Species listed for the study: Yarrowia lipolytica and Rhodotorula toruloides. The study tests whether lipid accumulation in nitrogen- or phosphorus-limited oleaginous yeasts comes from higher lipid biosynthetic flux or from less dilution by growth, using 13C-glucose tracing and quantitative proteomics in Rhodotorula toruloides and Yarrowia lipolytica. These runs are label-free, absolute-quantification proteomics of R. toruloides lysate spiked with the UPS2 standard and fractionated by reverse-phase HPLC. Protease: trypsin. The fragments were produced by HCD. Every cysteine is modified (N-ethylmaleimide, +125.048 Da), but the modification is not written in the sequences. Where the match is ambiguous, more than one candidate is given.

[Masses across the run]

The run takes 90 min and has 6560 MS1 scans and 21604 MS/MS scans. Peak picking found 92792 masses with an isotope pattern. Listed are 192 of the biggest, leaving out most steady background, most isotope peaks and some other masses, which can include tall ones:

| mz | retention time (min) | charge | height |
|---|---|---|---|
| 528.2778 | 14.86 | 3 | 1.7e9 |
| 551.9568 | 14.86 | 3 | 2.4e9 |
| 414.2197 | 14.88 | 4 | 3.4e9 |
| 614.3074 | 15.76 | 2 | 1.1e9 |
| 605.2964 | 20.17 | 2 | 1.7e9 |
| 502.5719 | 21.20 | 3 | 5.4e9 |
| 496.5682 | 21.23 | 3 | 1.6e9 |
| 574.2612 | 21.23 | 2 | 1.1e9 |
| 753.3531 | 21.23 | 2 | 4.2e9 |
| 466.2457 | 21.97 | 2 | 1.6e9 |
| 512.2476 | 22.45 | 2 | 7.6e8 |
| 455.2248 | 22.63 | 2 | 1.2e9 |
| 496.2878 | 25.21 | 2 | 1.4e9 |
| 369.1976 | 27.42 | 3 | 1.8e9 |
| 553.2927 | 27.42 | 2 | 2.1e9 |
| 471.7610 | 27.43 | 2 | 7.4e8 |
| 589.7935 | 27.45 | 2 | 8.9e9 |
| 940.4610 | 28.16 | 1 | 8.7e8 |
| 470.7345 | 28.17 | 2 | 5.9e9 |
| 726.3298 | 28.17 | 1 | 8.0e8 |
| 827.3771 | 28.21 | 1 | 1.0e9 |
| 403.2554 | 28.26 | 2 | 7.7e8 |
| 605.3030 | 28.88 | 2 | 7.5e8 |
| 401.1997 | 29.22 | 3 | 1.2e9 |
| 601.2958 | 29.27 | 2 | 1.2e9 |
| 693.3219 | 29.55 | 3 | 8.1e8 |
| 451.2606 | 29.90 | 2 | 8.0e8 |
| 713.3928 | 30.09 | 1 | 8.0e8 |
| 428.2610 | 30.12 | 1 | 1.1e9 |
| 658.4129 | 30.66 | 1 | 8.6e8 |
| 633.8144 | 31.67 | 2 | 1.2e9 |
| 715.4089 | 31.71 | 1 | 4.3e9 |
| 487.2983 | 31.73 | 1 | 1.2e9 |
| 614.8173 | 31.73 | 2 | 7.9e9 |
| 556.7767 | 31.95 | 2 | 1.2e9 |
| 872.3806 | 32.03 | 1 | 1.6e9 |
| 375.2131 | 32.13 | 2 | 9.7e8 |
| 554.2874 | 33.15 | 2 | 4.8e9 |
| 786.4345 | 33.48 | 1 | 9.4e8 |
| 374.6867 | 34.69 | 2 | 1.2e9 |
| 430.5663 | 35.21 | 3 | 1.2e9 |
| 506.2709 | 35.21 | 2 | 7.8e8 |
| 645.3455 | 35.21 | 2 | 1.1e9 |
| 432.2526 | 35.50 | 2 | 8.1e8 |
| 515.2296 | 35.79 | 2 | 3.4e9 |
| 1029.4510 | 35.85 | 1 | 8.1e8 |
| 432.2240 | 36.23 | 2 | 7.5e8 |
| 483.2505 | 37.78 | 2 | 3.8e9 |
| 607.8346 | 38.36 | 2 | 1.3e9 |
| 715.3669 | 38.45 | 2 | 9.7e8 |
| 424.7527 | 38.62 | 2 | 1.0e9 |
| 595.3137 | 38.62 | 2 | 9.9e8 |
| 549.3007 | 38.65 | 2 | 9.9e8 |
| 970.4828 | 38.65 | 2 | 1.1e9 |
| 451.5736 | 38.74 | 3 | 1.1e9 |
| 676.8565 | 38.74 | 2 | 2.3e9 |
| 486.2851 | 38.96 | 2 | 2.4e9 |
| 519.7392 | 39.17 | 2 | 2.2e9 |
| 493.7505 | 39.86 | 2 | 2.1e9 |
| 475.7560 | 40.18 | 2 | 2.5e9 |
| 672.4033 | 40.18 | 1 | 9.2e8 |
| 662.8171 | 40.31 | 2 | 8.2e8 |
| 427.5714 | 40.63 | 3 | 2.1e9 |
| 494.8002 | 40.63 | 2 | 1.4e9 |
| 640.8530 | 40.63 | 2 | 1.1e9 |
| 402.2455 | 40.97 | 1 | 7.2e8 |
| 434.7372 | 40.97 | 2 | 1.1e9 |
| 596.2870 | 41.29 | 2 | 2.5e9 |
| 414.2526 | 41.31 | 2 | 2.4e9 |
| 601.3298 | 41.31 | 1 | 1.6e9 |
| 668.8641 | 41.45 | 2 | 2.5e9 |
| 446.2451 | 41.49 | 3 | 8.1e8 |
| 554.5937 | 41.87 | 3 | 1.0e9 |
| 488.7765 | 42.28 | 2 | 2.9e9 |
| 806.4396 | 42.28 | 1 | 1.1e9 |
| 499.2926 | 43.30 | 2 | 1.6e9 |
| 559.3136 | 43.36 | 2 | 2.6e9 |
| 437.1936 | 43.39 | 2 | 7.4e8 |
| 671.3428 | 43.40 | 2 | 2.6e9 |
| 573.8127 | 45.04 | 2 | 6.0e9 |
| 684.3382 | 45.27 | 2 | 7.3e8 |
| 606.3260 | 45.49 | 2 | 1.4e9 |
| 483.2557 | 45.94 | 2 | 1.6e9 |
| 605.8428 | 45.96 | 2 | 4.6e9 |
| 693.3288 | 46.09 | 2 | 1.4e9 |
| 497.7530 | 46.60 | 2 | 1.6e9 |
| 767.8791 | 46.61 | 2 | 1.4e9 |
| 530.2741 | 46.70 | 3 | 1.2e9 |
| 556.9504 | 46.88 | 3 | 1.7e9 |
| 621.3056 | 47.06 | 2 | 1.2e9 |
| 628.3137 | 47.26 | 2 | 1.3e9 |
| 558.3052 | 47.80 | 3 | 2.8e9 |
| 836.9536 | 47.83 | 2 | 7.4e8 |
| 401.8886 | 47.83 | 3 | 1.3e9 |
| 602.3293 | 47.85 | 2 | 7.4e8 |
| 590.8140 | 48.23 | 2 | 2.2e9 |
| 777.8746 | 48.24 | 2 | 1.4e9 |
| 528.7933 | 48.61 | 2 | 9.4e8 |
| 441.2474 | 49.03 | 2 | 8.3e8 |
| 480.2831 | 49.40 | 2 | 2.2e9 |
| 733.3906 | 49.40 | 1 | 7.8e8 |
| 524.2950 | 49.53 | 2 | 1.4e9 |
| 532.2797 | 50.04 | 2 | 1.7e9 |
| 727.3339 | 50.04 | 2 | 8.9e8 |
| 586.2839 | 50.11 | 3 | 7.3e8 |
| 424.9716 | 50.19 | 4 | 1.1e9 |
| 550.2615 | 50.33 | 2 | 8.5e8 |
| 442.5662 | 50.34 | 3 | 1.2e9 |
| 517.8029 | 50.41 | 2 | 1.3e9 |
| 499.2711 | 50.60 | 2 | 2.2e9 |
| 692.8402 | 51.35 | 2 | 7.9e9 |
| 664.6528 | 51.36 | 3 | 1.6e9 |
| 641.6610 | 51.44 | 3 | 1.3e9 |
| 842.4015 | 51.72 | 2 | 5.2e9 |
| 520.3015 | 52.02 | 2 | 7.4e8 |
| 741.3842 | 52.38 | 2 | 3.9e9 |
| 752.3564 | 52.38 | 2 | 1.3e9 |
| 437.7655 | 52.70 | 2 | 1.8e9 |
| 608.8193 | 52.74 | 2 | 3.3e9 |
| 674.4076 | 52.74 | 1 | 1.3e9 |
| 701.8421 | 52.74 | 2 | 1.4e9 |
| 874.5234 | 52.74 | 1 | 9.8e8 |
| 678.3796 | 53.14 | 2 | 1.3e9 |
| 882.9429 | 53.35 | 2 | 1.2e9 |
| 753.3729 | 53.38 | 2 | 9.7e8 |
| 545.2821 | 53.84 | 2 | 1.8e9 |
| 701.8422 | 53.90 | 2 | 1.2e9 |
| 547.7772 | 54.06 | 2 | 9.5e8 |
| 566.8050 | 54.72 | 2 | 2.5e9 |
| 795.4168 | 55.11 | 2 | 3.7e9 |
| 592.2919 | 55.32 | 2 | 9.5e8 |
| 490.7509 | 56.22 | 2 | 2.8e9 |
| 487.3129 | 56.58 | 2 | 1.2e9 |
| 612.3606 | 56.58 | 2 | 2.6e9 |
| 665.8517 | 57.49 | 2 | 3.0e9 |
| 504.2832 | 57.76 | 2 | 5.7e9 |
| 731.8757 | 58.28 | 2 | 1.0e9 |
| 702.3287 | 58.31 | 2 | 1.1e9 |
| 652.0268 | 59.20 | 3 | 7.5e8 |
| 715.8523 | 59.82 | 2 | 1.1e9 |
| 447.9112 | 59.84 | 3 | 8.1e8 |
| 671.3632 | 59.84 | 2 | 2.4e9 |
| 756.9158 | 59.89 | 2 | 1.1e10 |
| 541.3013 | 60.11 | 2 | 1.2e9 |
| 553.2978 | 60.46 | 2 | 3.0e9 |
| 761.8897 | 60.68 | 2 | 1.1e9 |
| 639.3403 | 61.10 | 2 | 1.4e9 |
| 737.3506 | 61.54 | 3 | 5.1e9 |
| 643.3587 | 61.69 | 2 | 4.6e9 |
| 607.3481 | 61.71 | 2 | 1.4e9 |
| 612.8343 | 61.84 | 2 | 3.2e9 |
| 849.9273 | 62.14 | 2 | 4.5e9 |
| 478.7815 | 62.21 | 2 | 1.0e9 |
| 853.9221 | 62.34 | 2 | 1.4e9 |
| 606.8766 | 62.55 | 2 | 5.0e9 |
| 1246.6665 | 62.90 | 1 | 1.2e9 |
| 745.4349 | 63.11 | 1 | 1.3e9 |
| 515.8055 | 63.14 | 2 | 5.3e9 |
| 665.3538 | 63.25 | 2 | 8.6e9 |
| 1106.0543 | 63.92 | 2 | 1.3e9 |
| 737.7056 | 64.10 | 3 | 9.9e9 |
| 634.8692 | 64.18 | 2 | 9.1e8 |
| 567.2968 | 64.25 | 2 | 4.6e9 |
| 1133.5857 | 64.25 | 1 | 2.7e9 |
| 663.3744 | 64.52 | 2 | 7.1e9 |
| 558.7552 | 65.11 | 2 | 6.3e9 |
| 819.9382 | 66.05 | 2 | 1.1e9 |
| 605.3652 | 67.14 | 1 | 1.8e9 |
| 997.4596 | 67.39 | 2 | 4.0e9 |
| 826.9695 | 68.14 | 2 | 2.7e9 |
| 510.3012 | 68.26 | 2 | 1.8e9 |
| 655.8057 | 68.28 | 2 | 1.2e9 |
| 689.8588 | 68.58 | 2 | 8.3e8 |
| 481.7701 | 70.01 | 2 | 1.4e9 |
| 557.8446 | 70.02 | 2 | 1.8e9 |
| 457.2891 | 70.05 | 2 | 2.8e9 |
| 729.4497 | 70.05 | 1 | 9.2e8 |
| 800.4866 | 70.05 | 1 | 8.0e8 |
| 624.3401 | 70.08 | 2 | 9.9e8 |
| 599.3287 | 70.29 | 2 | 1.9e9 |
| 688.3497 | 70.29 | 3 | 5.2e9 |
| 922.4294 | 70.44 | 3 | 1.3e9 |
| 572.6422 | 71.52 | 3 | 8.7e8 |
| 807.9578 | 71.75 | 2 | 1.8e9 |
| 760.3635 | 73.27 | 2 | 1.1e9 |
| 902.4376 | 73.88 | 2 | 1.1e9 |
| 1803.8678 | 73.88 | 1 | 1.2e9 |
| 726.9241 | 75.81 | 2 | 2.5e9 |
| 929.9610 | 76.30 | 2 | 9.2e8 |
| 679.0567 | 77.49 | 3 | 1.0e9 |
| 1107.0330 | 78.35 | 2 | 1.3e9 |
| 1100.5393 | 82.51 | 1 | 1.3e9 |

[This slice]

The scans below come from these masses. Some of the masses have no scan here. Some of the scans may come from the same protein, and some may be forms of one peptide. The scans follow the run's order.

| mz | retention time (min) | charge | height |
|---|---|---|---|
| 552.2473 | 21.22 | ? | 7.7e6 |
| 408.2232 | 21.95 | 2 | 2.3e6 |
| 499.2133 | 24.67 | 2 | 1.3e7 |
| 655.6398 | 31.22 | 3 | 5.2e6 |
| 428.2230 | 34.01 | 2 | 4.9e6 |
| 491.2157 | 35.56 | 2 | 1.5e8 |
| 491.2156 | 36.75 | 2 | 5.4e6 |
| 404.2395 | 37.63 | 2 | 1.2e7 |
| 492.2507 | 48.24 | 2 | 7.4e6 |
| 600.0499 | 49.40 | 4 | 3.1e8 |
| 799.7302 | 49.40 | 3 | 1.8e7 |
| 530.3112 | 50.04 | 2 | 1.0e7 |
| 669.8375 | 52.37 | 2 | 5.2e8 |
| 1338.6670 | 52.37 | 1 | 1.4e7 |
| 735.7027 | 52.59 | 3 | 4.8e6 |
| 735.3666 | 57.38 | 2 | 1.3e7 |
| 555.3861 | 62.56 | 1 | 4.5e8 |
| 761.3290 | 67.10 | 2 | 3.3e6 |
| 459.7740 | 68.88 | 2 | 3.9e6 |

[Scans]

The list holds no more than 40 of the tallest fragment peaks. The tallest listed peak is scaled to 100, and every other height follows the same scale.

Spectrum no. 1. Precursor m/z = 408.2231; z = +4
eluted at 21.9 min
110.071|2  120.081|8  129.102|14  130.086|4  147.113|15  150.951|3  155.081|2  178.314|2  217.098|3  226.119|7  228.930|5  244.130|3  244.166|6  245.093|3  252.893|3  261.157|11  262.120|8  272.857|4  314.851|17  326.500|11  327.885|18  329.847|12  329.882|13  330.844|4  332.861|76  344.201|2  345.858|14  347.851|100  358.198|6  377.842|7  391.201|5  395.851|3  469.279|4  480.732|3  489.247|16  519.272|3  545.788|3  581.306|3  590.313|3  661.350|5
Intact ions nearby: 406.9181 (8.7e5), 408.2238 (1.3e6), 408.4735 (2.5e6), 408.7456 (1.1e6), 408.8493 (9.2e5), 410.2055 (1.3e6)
Labelled peaks:
147.11 → y1 +K
244.17 → y2 +P
469.28 → y4 +PQ
358.20 → b6(2+)
489.25 → b8(2+) +FD
326.50 → b8(3+)
545.79 → b9(2+) +L
581.31 → b10(2+) +A
129.10 → y1-H2O
130.09 → y1-NH3
480.73 → b8-NH3(2+)
110.07 → immonium H
120.08 → immonium F
Hits:
#1 RRHGAHFDLAPQPK - 90%
Protein: BY PROTMAP: gi|647402411|emb|CDR48665.1| RHTO0S19e01970g1_1 [Rhodosporidium toruloides] (FGENESH: predicted gene_13.231, A0A0K3CQ03)

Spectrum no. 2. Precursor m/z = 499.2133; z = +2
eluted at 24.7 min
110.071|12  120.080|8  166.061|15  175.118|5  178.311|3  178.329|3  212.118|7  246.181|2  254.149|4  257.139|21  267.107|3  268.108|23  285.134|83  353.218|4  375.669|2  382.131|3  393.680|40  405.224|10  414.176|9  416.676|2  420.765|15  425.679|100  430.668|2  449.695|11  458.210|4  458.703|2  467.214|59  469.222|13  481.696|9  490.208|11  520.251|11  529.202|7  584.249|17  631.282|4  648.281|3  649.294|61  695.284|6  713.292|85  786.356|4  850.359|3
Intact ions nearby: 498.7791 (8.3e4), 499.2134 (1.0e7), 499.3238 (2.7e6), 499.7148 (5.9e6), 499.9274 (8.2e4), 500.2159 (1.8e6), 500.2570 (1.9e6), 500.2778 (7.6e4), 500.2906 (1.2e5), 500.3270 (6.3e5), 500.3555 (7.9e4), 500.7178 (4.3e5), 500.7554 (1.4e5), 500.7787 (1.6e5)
Labelled peaks:
175.12 → y1 +R
469.22 → y3 +FM[Oxidation]
584.25 → y4 +D
713.29 → y5 +E
425.68 → y6(2+) +H
285.13 → b2 +FH
414.18 → b3 +E
529.20 → b4 +D
405.22 → y3-CH4SO
520.25 → y4-CH4SO
649.29 → y5-CH4SO
695.28 → y5-H2O
786.36 → y6-CH4SO
393.68 → y6-CH4SO(2+)
416.68 → y6-H2O(2+)
257.14 → a2
467.21 → prec-CH4SO(2+)
490.21 → prec-H2O(2+)
267.11 → int. HE
110.07 → immonium H
120.08 → immonium F
Hits:
#1 FHEDFM[Oxidation]R - 99%
Protein: Glutamate pyruvate transaminase (FGENESH: predicted gene_10.293, A0A0K3CM97)

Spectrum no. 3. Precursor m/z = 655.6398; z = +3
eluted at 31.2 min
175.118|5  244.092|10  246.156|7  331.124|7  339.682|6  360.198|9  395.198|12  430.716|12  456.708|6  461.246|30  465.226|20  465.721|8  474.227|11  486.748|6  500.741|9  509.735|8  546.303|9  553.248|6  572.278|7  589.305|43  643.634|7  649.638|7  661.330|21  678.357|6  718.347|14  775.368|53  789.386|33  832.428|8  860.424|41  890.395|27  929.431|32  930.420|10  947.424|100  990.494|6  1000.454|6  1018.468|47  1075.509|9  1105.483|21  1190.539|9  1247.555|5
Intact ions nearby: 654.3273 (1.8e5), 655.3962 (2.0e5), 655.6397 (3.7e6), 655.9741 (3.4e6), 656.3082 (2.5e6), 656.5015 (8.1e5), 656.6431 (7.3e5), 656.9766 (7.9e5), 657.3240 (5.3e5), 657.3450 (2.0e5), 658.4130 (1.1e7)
Labelled peaks:
175.12 → y1 +R
246.16 → y2 +A
360.20 → y3 +N
461.25 → y4 +T
589.31 → y5 +Q
718.35 → y6 +E
775.37 → y7 +G
890.40 → y8 +D
947.42 → y9 +G
509.74 → y10(2+) +A
1105.48 → y11 +S
553.25 → y11(2+)
546.30 → b4
661.33 → b5 +D
789.39 → b6 +Q
395.20 → b6(2+)
860.42 → b7 +A
430.72 → b7(2+)
474.23 → b8(2+) +S
1075.51 → b10 +AG
1190.54 → b11 +D
1247.56 → b12 +G
572.28 → y5-NH3
465.23 → b8-H2O(2+)
465.72 → b8-NH3(2+)
500.74 → b9-H2O(2+)
832.43 → a7
649.64 → prec-H2O(3+)
244.09 → int. DQ
331.12 → int. SAGD
Hits:
#1 FRIEDQASAGDGEQTNAR - 99%
Protein: Proteophosphoglycan ppg4 (FGENESH: predicted gene_1.732, A0A0K3CCI4)

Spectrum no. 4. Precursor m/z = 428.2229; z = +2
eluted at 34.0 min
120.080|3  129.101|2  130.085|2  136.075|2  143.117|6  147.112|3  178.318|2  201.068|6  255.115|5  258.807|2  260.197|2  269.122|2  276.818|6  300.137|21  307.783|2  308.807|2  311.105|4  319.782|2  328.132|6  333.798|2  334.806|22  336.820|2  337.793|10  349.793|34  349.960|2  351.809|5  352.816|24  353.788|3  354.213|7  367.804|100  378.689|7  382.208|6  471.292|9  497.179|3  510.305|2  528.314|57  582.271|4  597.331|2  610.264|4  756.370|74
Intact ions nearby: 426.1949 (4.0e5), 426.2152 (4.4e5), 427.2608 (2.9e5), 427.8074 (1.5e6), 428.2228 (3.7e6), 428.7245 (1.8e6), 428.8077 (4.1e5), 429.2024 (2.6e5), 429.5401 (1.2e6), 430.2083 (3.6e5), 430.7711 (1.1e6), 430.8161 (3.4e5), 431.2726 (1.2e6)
Labelled peaks:
147.11 → y1 +K
260.20 → y2 +I
471.29 → y5 +PGG
528.31 → y6 +G
756.37 → y7 +C
378.69 → y7(2+)
328.13 → b2 +VC
129.10 → y1-H2O
130.09 → y1-NH3
300.14 → a2
269.12 → int. GPGG
Hits:
#1 VCGPGGIK - 99%
Protein: BY PROTMAP: gi|342320658|gb|EGU12597.1| Ribosomal processing [Rhodotorula glutinis ATCC 204091] (FGENESH: predicted gene_1.172, A0A0K3CB04)

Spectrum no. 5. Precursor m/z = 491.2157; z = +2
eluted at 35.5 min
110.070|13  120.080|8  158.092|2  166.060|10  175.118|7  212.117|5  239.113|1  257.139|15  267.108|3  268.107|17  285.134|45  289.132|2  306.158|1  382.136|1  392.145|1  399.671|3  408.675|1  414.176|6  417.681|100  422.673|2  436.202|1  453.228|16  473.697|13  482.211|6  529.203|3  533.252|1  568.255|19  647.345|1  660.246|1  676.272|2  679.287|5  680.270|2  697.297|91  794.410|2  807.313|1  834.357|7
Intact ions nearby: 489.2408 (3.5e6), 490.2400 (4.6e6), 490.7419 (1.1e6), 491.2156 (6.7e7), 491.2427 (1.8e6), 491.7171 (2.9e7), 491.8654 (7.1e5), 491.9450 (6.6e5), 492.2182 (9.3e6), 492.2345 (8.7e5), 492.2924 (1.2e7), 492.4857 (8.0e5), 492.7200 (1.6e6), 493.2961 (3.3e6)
Relative to scan 2, the neutral mass is about 16.00 Da lighter. Recurring here: scan 2's b2, b3, b4 and y1. Moved by the same mass, divided by the ion's charge: that scan's y3 to 453.23, y4 to 568.26, y5 to 697.30, y6(2+) to 417.68.
Labelled peaks:
175.12 → y1 +R
306.16 → y2 +M
453.23 → y3 +F
568.26 → y4 +D
697.30 → y5 +E
834.36 → y6 +H
417.68 → y6(2+)
285.13 → b2 +FH
414.18 → b3 +E
529.20 → b4 +D
676.27 → b5 +F
807.31 → b6 +M
158.09 → y1-NH3
289.13 → y2-NH3
436.20 → y3-NH3
679.29 → y5-H2O
680.27 → y5-NH3
408.68 → y6-H2O(2+)
257.14 → a2
482.21 → prec-H2O(2+)
239.11 → int. HE-CO
267.11 → int. HE
382.14 → int. HED
392.15 → int. EDF
110.07 → immonium H
120.08 → immonium F
Hits:
#1 FHEDFMR - 99%
Protein: Glutamate pyruvate transaminase (FGENESH: predicted gene_10.293, A0A0K3CM97)

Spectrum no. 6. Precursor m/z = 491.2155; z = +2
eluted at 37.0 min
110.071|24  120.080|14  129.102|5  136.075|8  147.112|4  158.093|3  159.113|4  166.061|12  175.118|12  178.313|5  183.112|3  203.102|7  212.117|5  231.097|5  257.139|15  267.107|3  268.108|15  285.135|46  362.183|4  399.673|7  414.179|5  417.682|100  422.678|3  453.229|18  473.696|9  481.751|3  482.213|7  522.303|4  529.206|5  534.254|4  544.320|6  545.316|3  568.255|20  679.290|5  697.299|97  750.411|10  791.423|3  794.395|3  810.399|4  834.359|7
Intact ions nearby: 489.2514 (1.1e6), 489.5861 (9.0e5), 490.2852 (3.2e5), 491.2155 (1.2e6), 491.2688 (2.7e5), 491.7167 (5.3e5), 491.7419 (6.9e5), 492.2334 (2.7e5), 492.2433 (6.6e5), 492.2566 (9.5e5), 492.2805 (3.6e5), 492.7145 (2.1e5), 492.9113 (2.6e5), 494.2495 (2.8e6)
Same precursor as scan 5, but 2 min later. Shared peaks include scan 5's b3, b4, y1, y3, y4, y5, y6 and y6(2+).
Labelled peaks:
175.12 → y1 +R
453.23 → y3 +FM
568.26 → y4 +D
697.30 → y5 +E
834.36 → y6 +H
417.68 → y6(2+)
285.14 → b2 +FH
414.18 → b3 +E
529.21 → b4 +D
158.09 → y1-NH3
679.29 → y5-H2O
257.14 → a2
482.21 → prec-H2O(2+)
267.11 → int. HE
110.07 → immonium H
120.08 → immonium F
Hits:
#1 FHEDFMR - 99%
Protein: Glutamate pyruvate transaminase (FGENESH: predicted gene_10.293, A0A0K3CM97)

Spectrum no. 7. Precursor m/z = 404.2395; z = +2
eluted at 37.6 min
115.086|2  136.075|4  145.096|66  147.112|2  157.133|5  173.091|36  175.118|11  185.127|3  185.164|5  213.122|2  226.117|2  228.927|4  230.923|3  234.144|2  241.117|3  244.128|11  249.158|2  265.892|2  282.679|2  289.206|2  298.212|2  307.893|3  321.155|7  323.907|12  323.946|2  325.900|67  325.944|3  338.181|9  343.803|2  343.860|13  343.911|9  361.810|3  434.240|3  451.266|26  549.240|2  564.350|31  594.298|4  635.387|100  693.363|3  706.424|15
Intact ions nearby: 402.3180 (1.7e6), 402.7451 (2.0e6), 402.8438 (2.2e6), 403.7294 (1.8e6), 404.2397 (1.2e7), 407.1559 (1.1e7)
Labelled peaks:
175.12 → y1 +R
338.18 → y2 +Y
451.27 → y3 +L
564.35 → y4 +L
282.68 → y4(2+)
635.39 → y5 +A
706.42 → y6 +A
173.09 → b2 +TA
244.13 → b3 +A
321.16 → y2-NH3
434.24 → y3-NH3
226.12 → b3-H2O
145.10 → a2
157.13 → int. AL-CO
185.13 → int. AL
298.21 → int. ALL
136.08 → immonium Y
Hits:
#1 TAALLYR - 99%
Protein: Proteophosphoglycan ppg4 (FGENESH: predicted gene_1.732, A0A0K3CCI4)

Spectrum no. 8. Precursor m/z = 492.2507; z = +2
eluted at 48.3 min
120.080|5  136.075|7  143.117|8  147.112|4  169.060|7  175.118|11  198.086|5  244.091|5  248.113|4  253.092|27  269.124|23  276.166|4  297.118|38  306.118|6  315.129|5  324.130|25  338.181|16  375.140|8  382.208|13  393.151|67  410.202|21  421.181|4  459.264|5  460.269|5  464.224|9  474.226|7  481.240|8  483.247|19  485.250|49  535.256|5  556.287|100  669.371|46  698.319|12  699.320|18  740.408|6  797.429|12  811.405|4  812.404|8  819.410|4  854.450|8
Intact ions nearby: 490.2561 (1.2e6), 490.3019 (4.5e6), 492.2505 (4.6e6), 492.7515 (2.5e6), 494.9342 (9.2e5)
Labelled peaks:
175.12 → y1 +R
338.18 → y2 +Y
485.25 → y3 +F
556.29 → y4 +A
669.37 → y5 +L
740.41 → y6 +A
797.43 → y7 +G
854.45 → y8 +G
244.09 → b3 +EGG
315.13 → b4 +A
169.06 → b2-H2O
297.12 → b4-H2O
410.20 → b5-H2O
481.24 → b6-H2O
483.25 → prec-H2O(2+)
120.08 → immonium F
136.08 → immonium Y
Hits:
#1 EGGALAFYR - 99%
Protein: Peroxisomal carrier protein, adenine nucleotide transporter (Rt10032_c07g3127, A0A511KFF1)

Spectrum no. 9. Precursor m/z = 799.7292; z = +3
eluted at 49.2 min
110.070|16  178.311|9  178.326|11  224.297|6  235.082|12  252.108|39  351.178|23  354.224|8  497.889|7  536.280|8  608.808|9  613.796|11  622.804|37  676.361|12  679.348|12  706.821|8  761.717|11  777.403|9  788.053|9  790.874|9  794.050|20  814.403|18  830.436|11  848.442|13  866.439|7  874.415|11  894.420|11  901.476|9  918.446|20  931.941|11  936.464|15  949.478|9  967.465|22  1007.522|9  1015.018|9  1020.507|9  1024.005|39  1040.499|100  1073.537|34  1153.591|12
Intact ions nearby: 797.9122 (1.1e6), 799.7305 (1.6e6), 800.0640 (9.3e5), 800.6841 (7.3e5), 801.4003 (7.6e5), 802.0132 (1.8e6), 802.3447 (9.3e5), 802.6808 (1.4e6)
Labelled peaks:
814.40 → y8
1040.50 → y10 +PE
1153.59 → y11 +I
931.94 → y18(2+)
967.47 → y19(2+) +A
1024.01 → y20(2+) +L
1073.54 → y21(2+) +V
761.72 → y22(3+) +H
252.11 → b2 +NH
351.18 → b3 +V
949.48 → b9
622.80 → b12(2+) +GTH
679.35 → b13(2+) +I
1015.02 → y20-H2O(2+)
235.08 → b2-NH3
613.80 → b12-H2O(2+)
936.46 → b18-NH3(2+)
794.05 → prec-NH3(3+)
110.07 → immonium H
Hits:
#1 NHVLADLADGTHIPEPHASTSSK - 90%
Protein: BY PROTMAP: gi|342320734|gb|EGU12673.1| Proteophosphoglycan ppg4 [Rhodotorula glutinis ATCC 204091] (FGENESH: predicted gene_1.530, A0A0K3C4U4)

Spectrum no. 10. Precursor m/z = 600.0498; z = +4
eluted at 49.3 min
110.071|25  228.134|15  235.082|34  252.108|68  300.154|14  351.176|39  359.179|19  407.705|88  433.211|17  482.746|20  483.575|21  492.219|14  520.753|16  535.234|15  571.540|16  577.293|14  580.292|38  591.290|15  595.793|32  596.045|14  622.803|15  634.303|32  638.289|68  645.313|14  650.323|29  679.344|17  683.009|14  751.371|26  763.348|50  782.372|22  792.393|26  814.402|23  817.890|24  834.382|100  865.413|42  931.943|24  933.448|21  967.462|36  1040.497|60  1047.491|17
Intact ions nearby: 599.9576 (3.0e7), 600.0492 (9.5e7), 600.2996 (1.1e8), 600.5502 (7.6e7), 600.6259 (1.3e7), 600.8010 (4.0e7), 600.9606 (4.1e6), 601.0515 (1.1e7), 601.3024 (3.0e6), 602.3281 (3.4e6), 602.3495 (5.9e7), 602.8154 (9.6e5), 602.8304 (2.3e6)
The same neutral mass as scan 9, at another charge and at about the same time. Recurring here: that scan's b2, b3, b12(2+), b13(2+), y8, y10, y18(2+) and y19(2+).
Labelled peaks:
580.29 → y6
359.18 → y7(2+) +H
814.40 → y8 +P
407.71 → y8(2+)
1040.50 → y10 +PE
520.75 → y10(2+)
577.29 → y11(2+) +I
483.58 → y14(3+) +GTH
782.37 → y15(2+) +D
817.89 → y16(2+) +A
931.94 → y18(2+) +DL
967.46 → y19(2+) +A
645.31 → y19(3+)
683.01 → y20(3+) +L
571.54 → y22(4+) +HV
252.11 → b2 +NH
351.18 → b3 +V
650.32 → b6 +LAD
622.80 → b12(2+)
679.34 → b13(2+) +I
792.39 → b15(2+) +PE
235.08 → b2-NH3
595.79 → prec-NH3(4+)
300.15 → int. LAD
110.07 → immonium H
596.05 → prec-NH3(4+) isotope
Hits:
#1 NHVLADLADGTHIPEPHASTSSK - 99%
Protein: BY PROTMAP: gi|342320734|gb|EGU12673.1| Proteophosphoglycan ppg4 [Rhodotorula glutinis ATCC 204091] (FGENESH: predicted gene_1.530, A0A0K3C4U4)
Another precursor seems to contribute: DHASVQINVAEVDESGK [z=3] - y5 535.23, y6 634.30, b6 638.29, b7 751.37, y7 763.35, y8 834.38, b8 865.41, y9 933.45, y10 1047.49

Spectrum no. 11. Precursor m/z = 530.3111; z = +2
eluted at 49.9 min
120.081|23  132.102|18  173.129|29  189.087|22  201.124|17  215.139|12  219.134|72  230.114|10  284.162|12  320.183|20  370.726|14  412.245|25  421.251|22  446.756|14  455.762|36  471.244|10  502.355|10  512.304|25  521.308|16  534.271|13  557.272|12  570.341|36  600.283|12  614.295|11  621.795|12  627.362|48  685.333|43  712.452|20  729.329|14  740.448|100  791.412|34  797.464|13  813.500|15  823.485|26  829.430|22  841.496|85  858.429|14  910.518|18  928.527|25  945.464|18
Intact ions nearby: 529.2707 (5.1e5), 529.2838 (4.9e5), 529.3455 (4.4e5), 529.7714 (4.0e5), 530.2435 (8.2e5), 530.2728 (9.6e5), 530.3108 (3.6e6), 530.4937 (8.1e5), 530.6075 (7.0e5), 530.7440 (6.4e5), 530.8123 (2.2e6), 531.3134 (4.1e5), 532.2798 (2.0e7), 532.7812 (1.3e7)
Labelled peaks:
132.10 → y1 +I
219.13 → y2 +S
320.18 → y3 +T
570.34 → b6
627.36 → b7 +G
740.45 → b8 +L
370.73 → b8(2+)
841.50 → b9 +T
421.25 → b9(2+)
928.53 → b10 +S
201.12 → y2-H2O
823.49 → b9-H2O
412.25 → b9-H2O(2+)
910.52 → b10-H2O
455.76 → b10-H2O(2+)
712.45 → a8
813.50 → a9
521.31 → prec-H2O(2+)
189.09 → int. TS
215.14 → int. LT
Hits:
#1 VRGSAVGLTSI - 90%
Protein: Peroxisomal carrier protein, adenine nucleotide transporter (Rt10032_c07g3127, A0A511KFF1)

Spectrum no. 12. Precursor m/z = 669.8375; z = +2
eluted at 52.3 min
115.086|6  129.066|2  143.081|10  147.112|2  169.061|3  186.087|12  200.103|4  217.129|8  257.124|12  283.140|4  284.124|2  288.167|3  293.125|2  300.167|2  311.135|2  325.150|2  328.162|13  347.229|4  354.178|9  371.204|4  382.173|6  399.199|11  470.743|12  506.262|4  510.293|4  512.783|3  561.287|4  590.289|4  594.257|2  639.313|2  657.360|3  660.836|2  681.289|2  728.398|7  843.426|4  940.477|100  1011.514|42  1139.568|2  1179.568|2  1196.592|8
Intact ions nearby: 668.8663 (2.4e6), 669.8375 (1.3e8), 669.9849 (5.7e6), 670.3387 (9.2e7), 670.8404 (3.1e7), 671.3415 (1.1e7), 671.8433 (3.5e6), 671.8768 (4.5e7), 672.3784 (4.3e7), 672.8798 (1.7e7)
Labelled peaks:
147.11 → y1 +K
347.23 → y3 +SL
510.29 → y4 +Y
657.36 → y5 +F
728.40 → y6 +A
843.43 → y7 +D
940.48 → y8 +P
470.74 → y8(2+)
1011.51 → y9 +A
506.26 → y9(2+)
1139.57 → y10 +Q
1196.59 → y11 +G
143.08 → b2 +AA
200.10 → b3 +G
328.16 → b4 +Q
399.20 → b5 +A
561.29 → y10-H2O(2+)
1179.57 → y11-NH3
590.29 → y11-NH3(2+)
311.14 → b4-NH3
382.17 → b5-NH3
594.26 → b7-NH3
115.09 → a2
300.17 → a4
371.20 → a5
660.84 → prec-H2O(2+)
129.07 → int. AG
186.09 → int. GQ
257.12 → int. AGQ
284.12 → int. APD
354.18 → int. GQAP
681.29 → int. PDAFYS
Hits:
#1 AAGQAPDAFYSLK - 99%
Protein: Glutamate pyruvate transaminase (FGENESH: predicted gene_10.293, A0A0K3CM97)

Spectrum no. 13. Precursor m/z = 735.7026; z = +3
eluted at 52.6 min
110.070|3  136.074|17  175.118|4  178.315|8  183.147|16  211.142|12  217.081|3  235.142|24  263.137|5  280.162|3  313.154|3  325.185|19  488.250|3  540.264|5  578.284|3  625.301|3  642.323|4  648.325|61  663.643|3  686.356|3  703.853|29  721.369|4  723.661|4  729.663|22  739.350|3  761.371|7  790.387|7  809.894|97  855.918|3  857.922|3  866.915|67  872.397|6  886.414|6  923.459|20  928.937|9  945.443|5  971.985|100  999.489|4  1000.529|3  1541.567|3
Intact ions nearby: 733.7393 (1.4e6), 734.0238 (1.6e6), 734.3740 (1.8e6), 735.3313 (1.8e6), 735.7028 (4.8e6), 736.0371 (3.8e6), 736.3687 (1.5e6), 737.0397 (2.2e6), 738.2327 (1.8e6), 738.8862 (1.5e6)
Labelled peaks:
175.12 → y1 +R
703.85 → y12(2+)
761.37 → y13(2+) +D
809.89 → y14(2+) +P
866.92 → y15(2+) +N
923.46 → y16(2+) +L
971.99 → y17(2+) +P
648.33 → y17(3+)
263.14 → b2 +YV
235.14 → a2
183.15 → int. PL-CO
211.14 → int. PL
217.08 → int. ES
325.19 → int. PLN
136.07 → immonium Y
Hits:
#1 YVPLNPDGTESAEYLPQRR - 90%
Protein: BY PROTMAP: gi|647402411|emb|CDR48665.1| RHTO0S19e01970g1_1 [Rhodosporidium toruloides] (FGENESH: predicted gene_13.231, A0A0K3CQ03)

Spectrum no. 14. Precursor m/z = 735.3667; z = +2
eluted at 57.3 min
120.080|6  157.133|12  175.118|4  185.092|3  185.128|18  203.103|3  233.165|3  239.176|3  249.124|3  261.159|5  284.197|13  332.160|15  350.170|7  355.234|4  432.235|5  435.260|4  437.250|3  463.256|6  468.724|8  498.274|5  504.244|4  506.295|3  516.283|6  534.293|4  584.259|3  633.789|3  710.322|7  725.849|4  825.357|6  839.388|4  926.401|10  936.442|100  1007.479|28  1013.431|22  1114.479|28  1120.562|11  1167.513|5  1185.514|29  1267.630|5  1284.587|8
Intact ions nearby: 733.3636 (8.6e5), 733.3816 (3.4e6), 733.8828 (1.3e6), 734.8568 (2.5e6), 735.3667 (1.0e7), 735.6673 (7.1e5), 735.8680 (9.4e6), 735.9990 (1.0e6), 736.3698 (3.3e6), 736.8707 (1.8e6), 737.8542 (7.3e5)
Labelled peaks:
175.12 → y1 +R
437.25 → y3 +YV
839.39 → y7
936.44 → y8 +P
468.72 → y8(2+)
1007.48 → y9 +A
504.24 → y9(2+)
1120.56 → y10 +L
1267.63 → y11 +F
203.10 → b2 +TT
350.17 → b3 +F
463.26 → b4 +L
534.29 → b5 +A
185.09 → b2-H2O
332.16 → b3-H2O
516.28 → b5-H2O
435.26 → a4
506.30 → a5
157.13 → int. LA-CO
185.13 → int. LA
233.17 → int. FL-CO
249.12 → int. TF
261.16 → int. FL
120.08 → immonium F
Hits:
#1 TTFLAPGTEDYVR - 99%
Protein: Glutamate pyruvate transaminase (FGENESH: predicted gene_10.293, A0A0K3CM97)

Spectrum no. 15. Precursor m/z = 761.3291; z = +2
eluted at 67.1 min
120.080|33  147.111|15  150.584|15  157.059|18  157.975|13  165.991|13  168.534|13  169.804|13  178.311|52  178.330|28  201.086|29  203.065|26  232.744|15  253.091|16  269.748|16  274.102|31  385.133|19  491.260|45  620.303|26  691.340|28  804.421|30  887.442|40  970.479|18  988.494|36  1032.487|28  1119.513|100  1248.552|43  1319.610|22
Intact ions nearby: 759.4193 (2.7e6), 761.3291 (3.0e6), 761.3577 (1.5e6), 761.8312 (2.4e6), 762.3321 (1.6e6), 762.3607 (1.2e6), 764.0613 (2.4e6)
Labelled peaks:
147.11 → y1 +K
491.26 → y4 +WGT
620.30 → y5 +E
691.34 → y6 +A
804.42 → y7 +L
1032.49 → y8 +C
1119.51 → y9 +S
1248.55 → y10 +E
203.07 → b2 +SD
274.10 → b3 +A
385.13 → b4-H2O
201.09 → int. AE
Hits:
#1 SDAESCLAEWGTK - 99%
Protein: BY PROTMAP: gi|342320658|gb|EGU12597.1| Ribosomal processing [Rhodotorula glutinis ATCC 204091] (FGENESH: predicted gene_1.172, A0A0K3CB04)

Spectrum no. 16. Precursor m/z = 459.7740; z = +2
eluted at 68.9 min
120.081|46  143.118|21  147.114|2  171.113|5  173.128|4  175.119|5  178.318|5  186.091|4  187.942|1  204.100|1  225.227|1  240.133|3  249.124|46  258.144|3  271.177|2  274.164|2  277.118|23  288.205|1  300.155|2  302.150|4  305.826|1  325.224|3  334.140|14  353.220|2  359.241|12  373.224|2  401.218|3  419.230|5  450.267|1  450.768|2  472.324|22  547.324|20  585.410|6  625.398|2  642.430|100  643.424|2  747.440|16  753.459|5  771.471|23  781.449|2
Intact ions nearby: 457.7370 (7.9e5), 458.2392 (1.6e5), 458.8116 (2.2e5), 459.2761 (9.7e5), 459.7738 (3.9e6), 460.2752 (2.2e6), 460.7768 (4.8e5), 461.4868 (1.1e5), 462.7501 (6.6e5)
Labelled peaks:
175.12 → y1 +R
288.21 → y2 +L
359.24 → y3 +A
472.32 → y4 +L
585.41 → y5 +L
642.43 → y6 +G
771.47 → y7 +E
277.12 → b2 +FE
334.14 → b3 +G
271.18 → y2-NH3
625.40 → y6-NH3
753.46 → y7-H2O
249.12 → a2
450.77 → prec-H2O(2+)
143.12 → int. GL-CO
171.11 → int. GL
300.16 → int. EGL
120.08 → immonium F
Hits:
#1 FEGLLALR - 99%
Protein: Proteophosphoglycan ppg4 (FGENESH: predicted gene_1.732, A0A0K3CCI4)

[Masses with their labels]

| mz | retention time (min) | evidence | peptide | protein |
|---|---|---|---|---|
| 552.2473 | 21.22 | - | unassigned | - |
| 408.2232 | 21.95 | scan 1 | RRHGAHFDLAPQPK | BY PROTMAP: gi|647402411|emb|CDR48665.1| RHTO0S19e01970g1_1 [Rhodosporidium toruloides] (A0A0K3CQ03) |
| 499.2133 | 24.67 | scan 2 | FHEDFM[Oxidation]R | Glutamate pyruvate transaminase (A0A0K3CM97) |
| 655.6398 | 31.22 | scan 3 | FRIEDQASAGDGEQTNAR | Proteophosphoglycan ppg4 (A0A0K3CCI4) |
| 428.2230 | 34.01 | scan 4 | VCGPGGIK | BY PROTMAP: gi|342320658|gb|EGU12597.1| Ribosomal processing [Rhodotorula glutinis ATCC 204091] (A0A0K3CB04) |
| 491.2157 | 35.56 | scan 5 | FHEDFMR | Glutamate pyruvate transaminase (A0A0K3CM97) |
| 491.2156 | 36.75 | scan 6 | FHEDFMR | Glutamate pyruvate transaminase (A0A0K3CM97) |
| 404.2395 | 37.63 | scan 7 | TAALLYR | Proteophosphoglycan ppg4 (A0A0K3CCI4) |
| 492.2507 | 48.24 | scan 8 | EGGALAFYR | Peroxisomal carrier protein, adenine nucleotide transporter (A0A511KFF1) |
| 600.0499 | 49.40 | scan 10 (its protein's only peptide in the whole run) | NHVLADLADGTHIPEPHASTSSK | BY PROTMAP: gi|342320734|gb|EGU12673.1| Proteophosphoglycan ppg4 [Rhodotorula glutinis ATCC 204091] (A0A0K3C4U4) (rests on one peptide) |
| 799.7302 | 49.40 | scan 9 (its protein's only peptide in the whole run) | NHVLADLADGTHIPEPHASTSSK | BY PROTMAP: gi|342320734|gb|EGU12673.1| Proteophosphoglycan ppg4 [Rhodotorula glutinis ATCC 204091] (A0A0K3C4U4) (rests on one peptide) |
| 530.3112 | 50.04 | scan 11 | VRGSAVGLTSI | Peroxisomal carrier protein, adenine nucleotide transporter (A0A511KFF1) |
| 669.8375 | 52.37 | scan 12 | AAGQAPDAFYSLK | Glutamate pyruvate transaminase (A0A0K3CM97) |
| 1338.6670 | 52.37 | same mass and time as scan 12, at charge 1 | AAGQAPDAFYSLK | Glutamate pyruvate transaminase (A0A0K3CM97) |
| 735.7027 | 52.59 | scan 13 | YVPLNPDGTESAEYLPQRR | BY PROTMAP: gi|647402411|emb|CDR48665.1| RHTO0S19e01970g1_1 [Rhodosporidium toruloides] (A0A0K3CQ03) |
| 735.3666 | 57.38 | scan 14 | TTFLAPGTEDYVR | Glutamate pyruvate transaminase (A0A0K3CM97) |
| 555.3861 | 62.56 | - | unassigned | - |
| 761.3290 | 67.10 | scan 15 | SDAESCLAEWGTK | BY PROTMAP: gi|342320658|gb|EGU12597.1| Ribosomal processing [Rhodotorula glutinis ATCC 204091] (A0A0K3CB04) |
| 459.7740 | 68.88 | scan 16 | FEGLLALR | Proteophosphoglycan ppg4 (A0A0K3CCI4) |

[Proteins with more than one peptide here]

- Scans 1 and 13: 2 peptides of BY PROTMAP: gi|647402411|emb|CDR48665.1| RHTO0S19e01970g1_1 [Rhodosporidium toruloides] (FGENESH: predicted gene_13.231, A0A0K3CQ03). These scans cover residues 346-359 and 1061-1079 of its 1080 residues.
- Scans 2, 5, 6, 12 and 14: 3 peptides of Glutamate pyruvate transaminase (FGENESH: predicted gene_10.293, A0A0K3CM97). These scans cover residues 467-479, 505-517 and 522-528 of its 531 residues.
- Scans 3, 7 and 16: 3 peptides of Proteophosphoglycan ppg4 (FGENESH: predicted gene_1.732, A0A0K3CCI4). These scans cover residues 14-21, 494-511 and 1305-1311 of its 1587 residues.
- Scans 4 and 15: 2 peptides of BY PROTMAP: gi|342320658|gb|EGU12597.1| Ribosomal processing [Rhodotorula glutinis ATCC 204091] (FGENESH: predicted gene_1.172, A0A0K3CB04). These scans cover residues 182-194 and 219-226 of its 1132 residues.
- Scans 8 and 11: 2 peptides of Peroxisomal carrier protein, adenine nucleotide transporter (Rt10032_c07g3127, A0A511KFF1). These scans cover residues 81-89 and 322-332 of its 332 residues.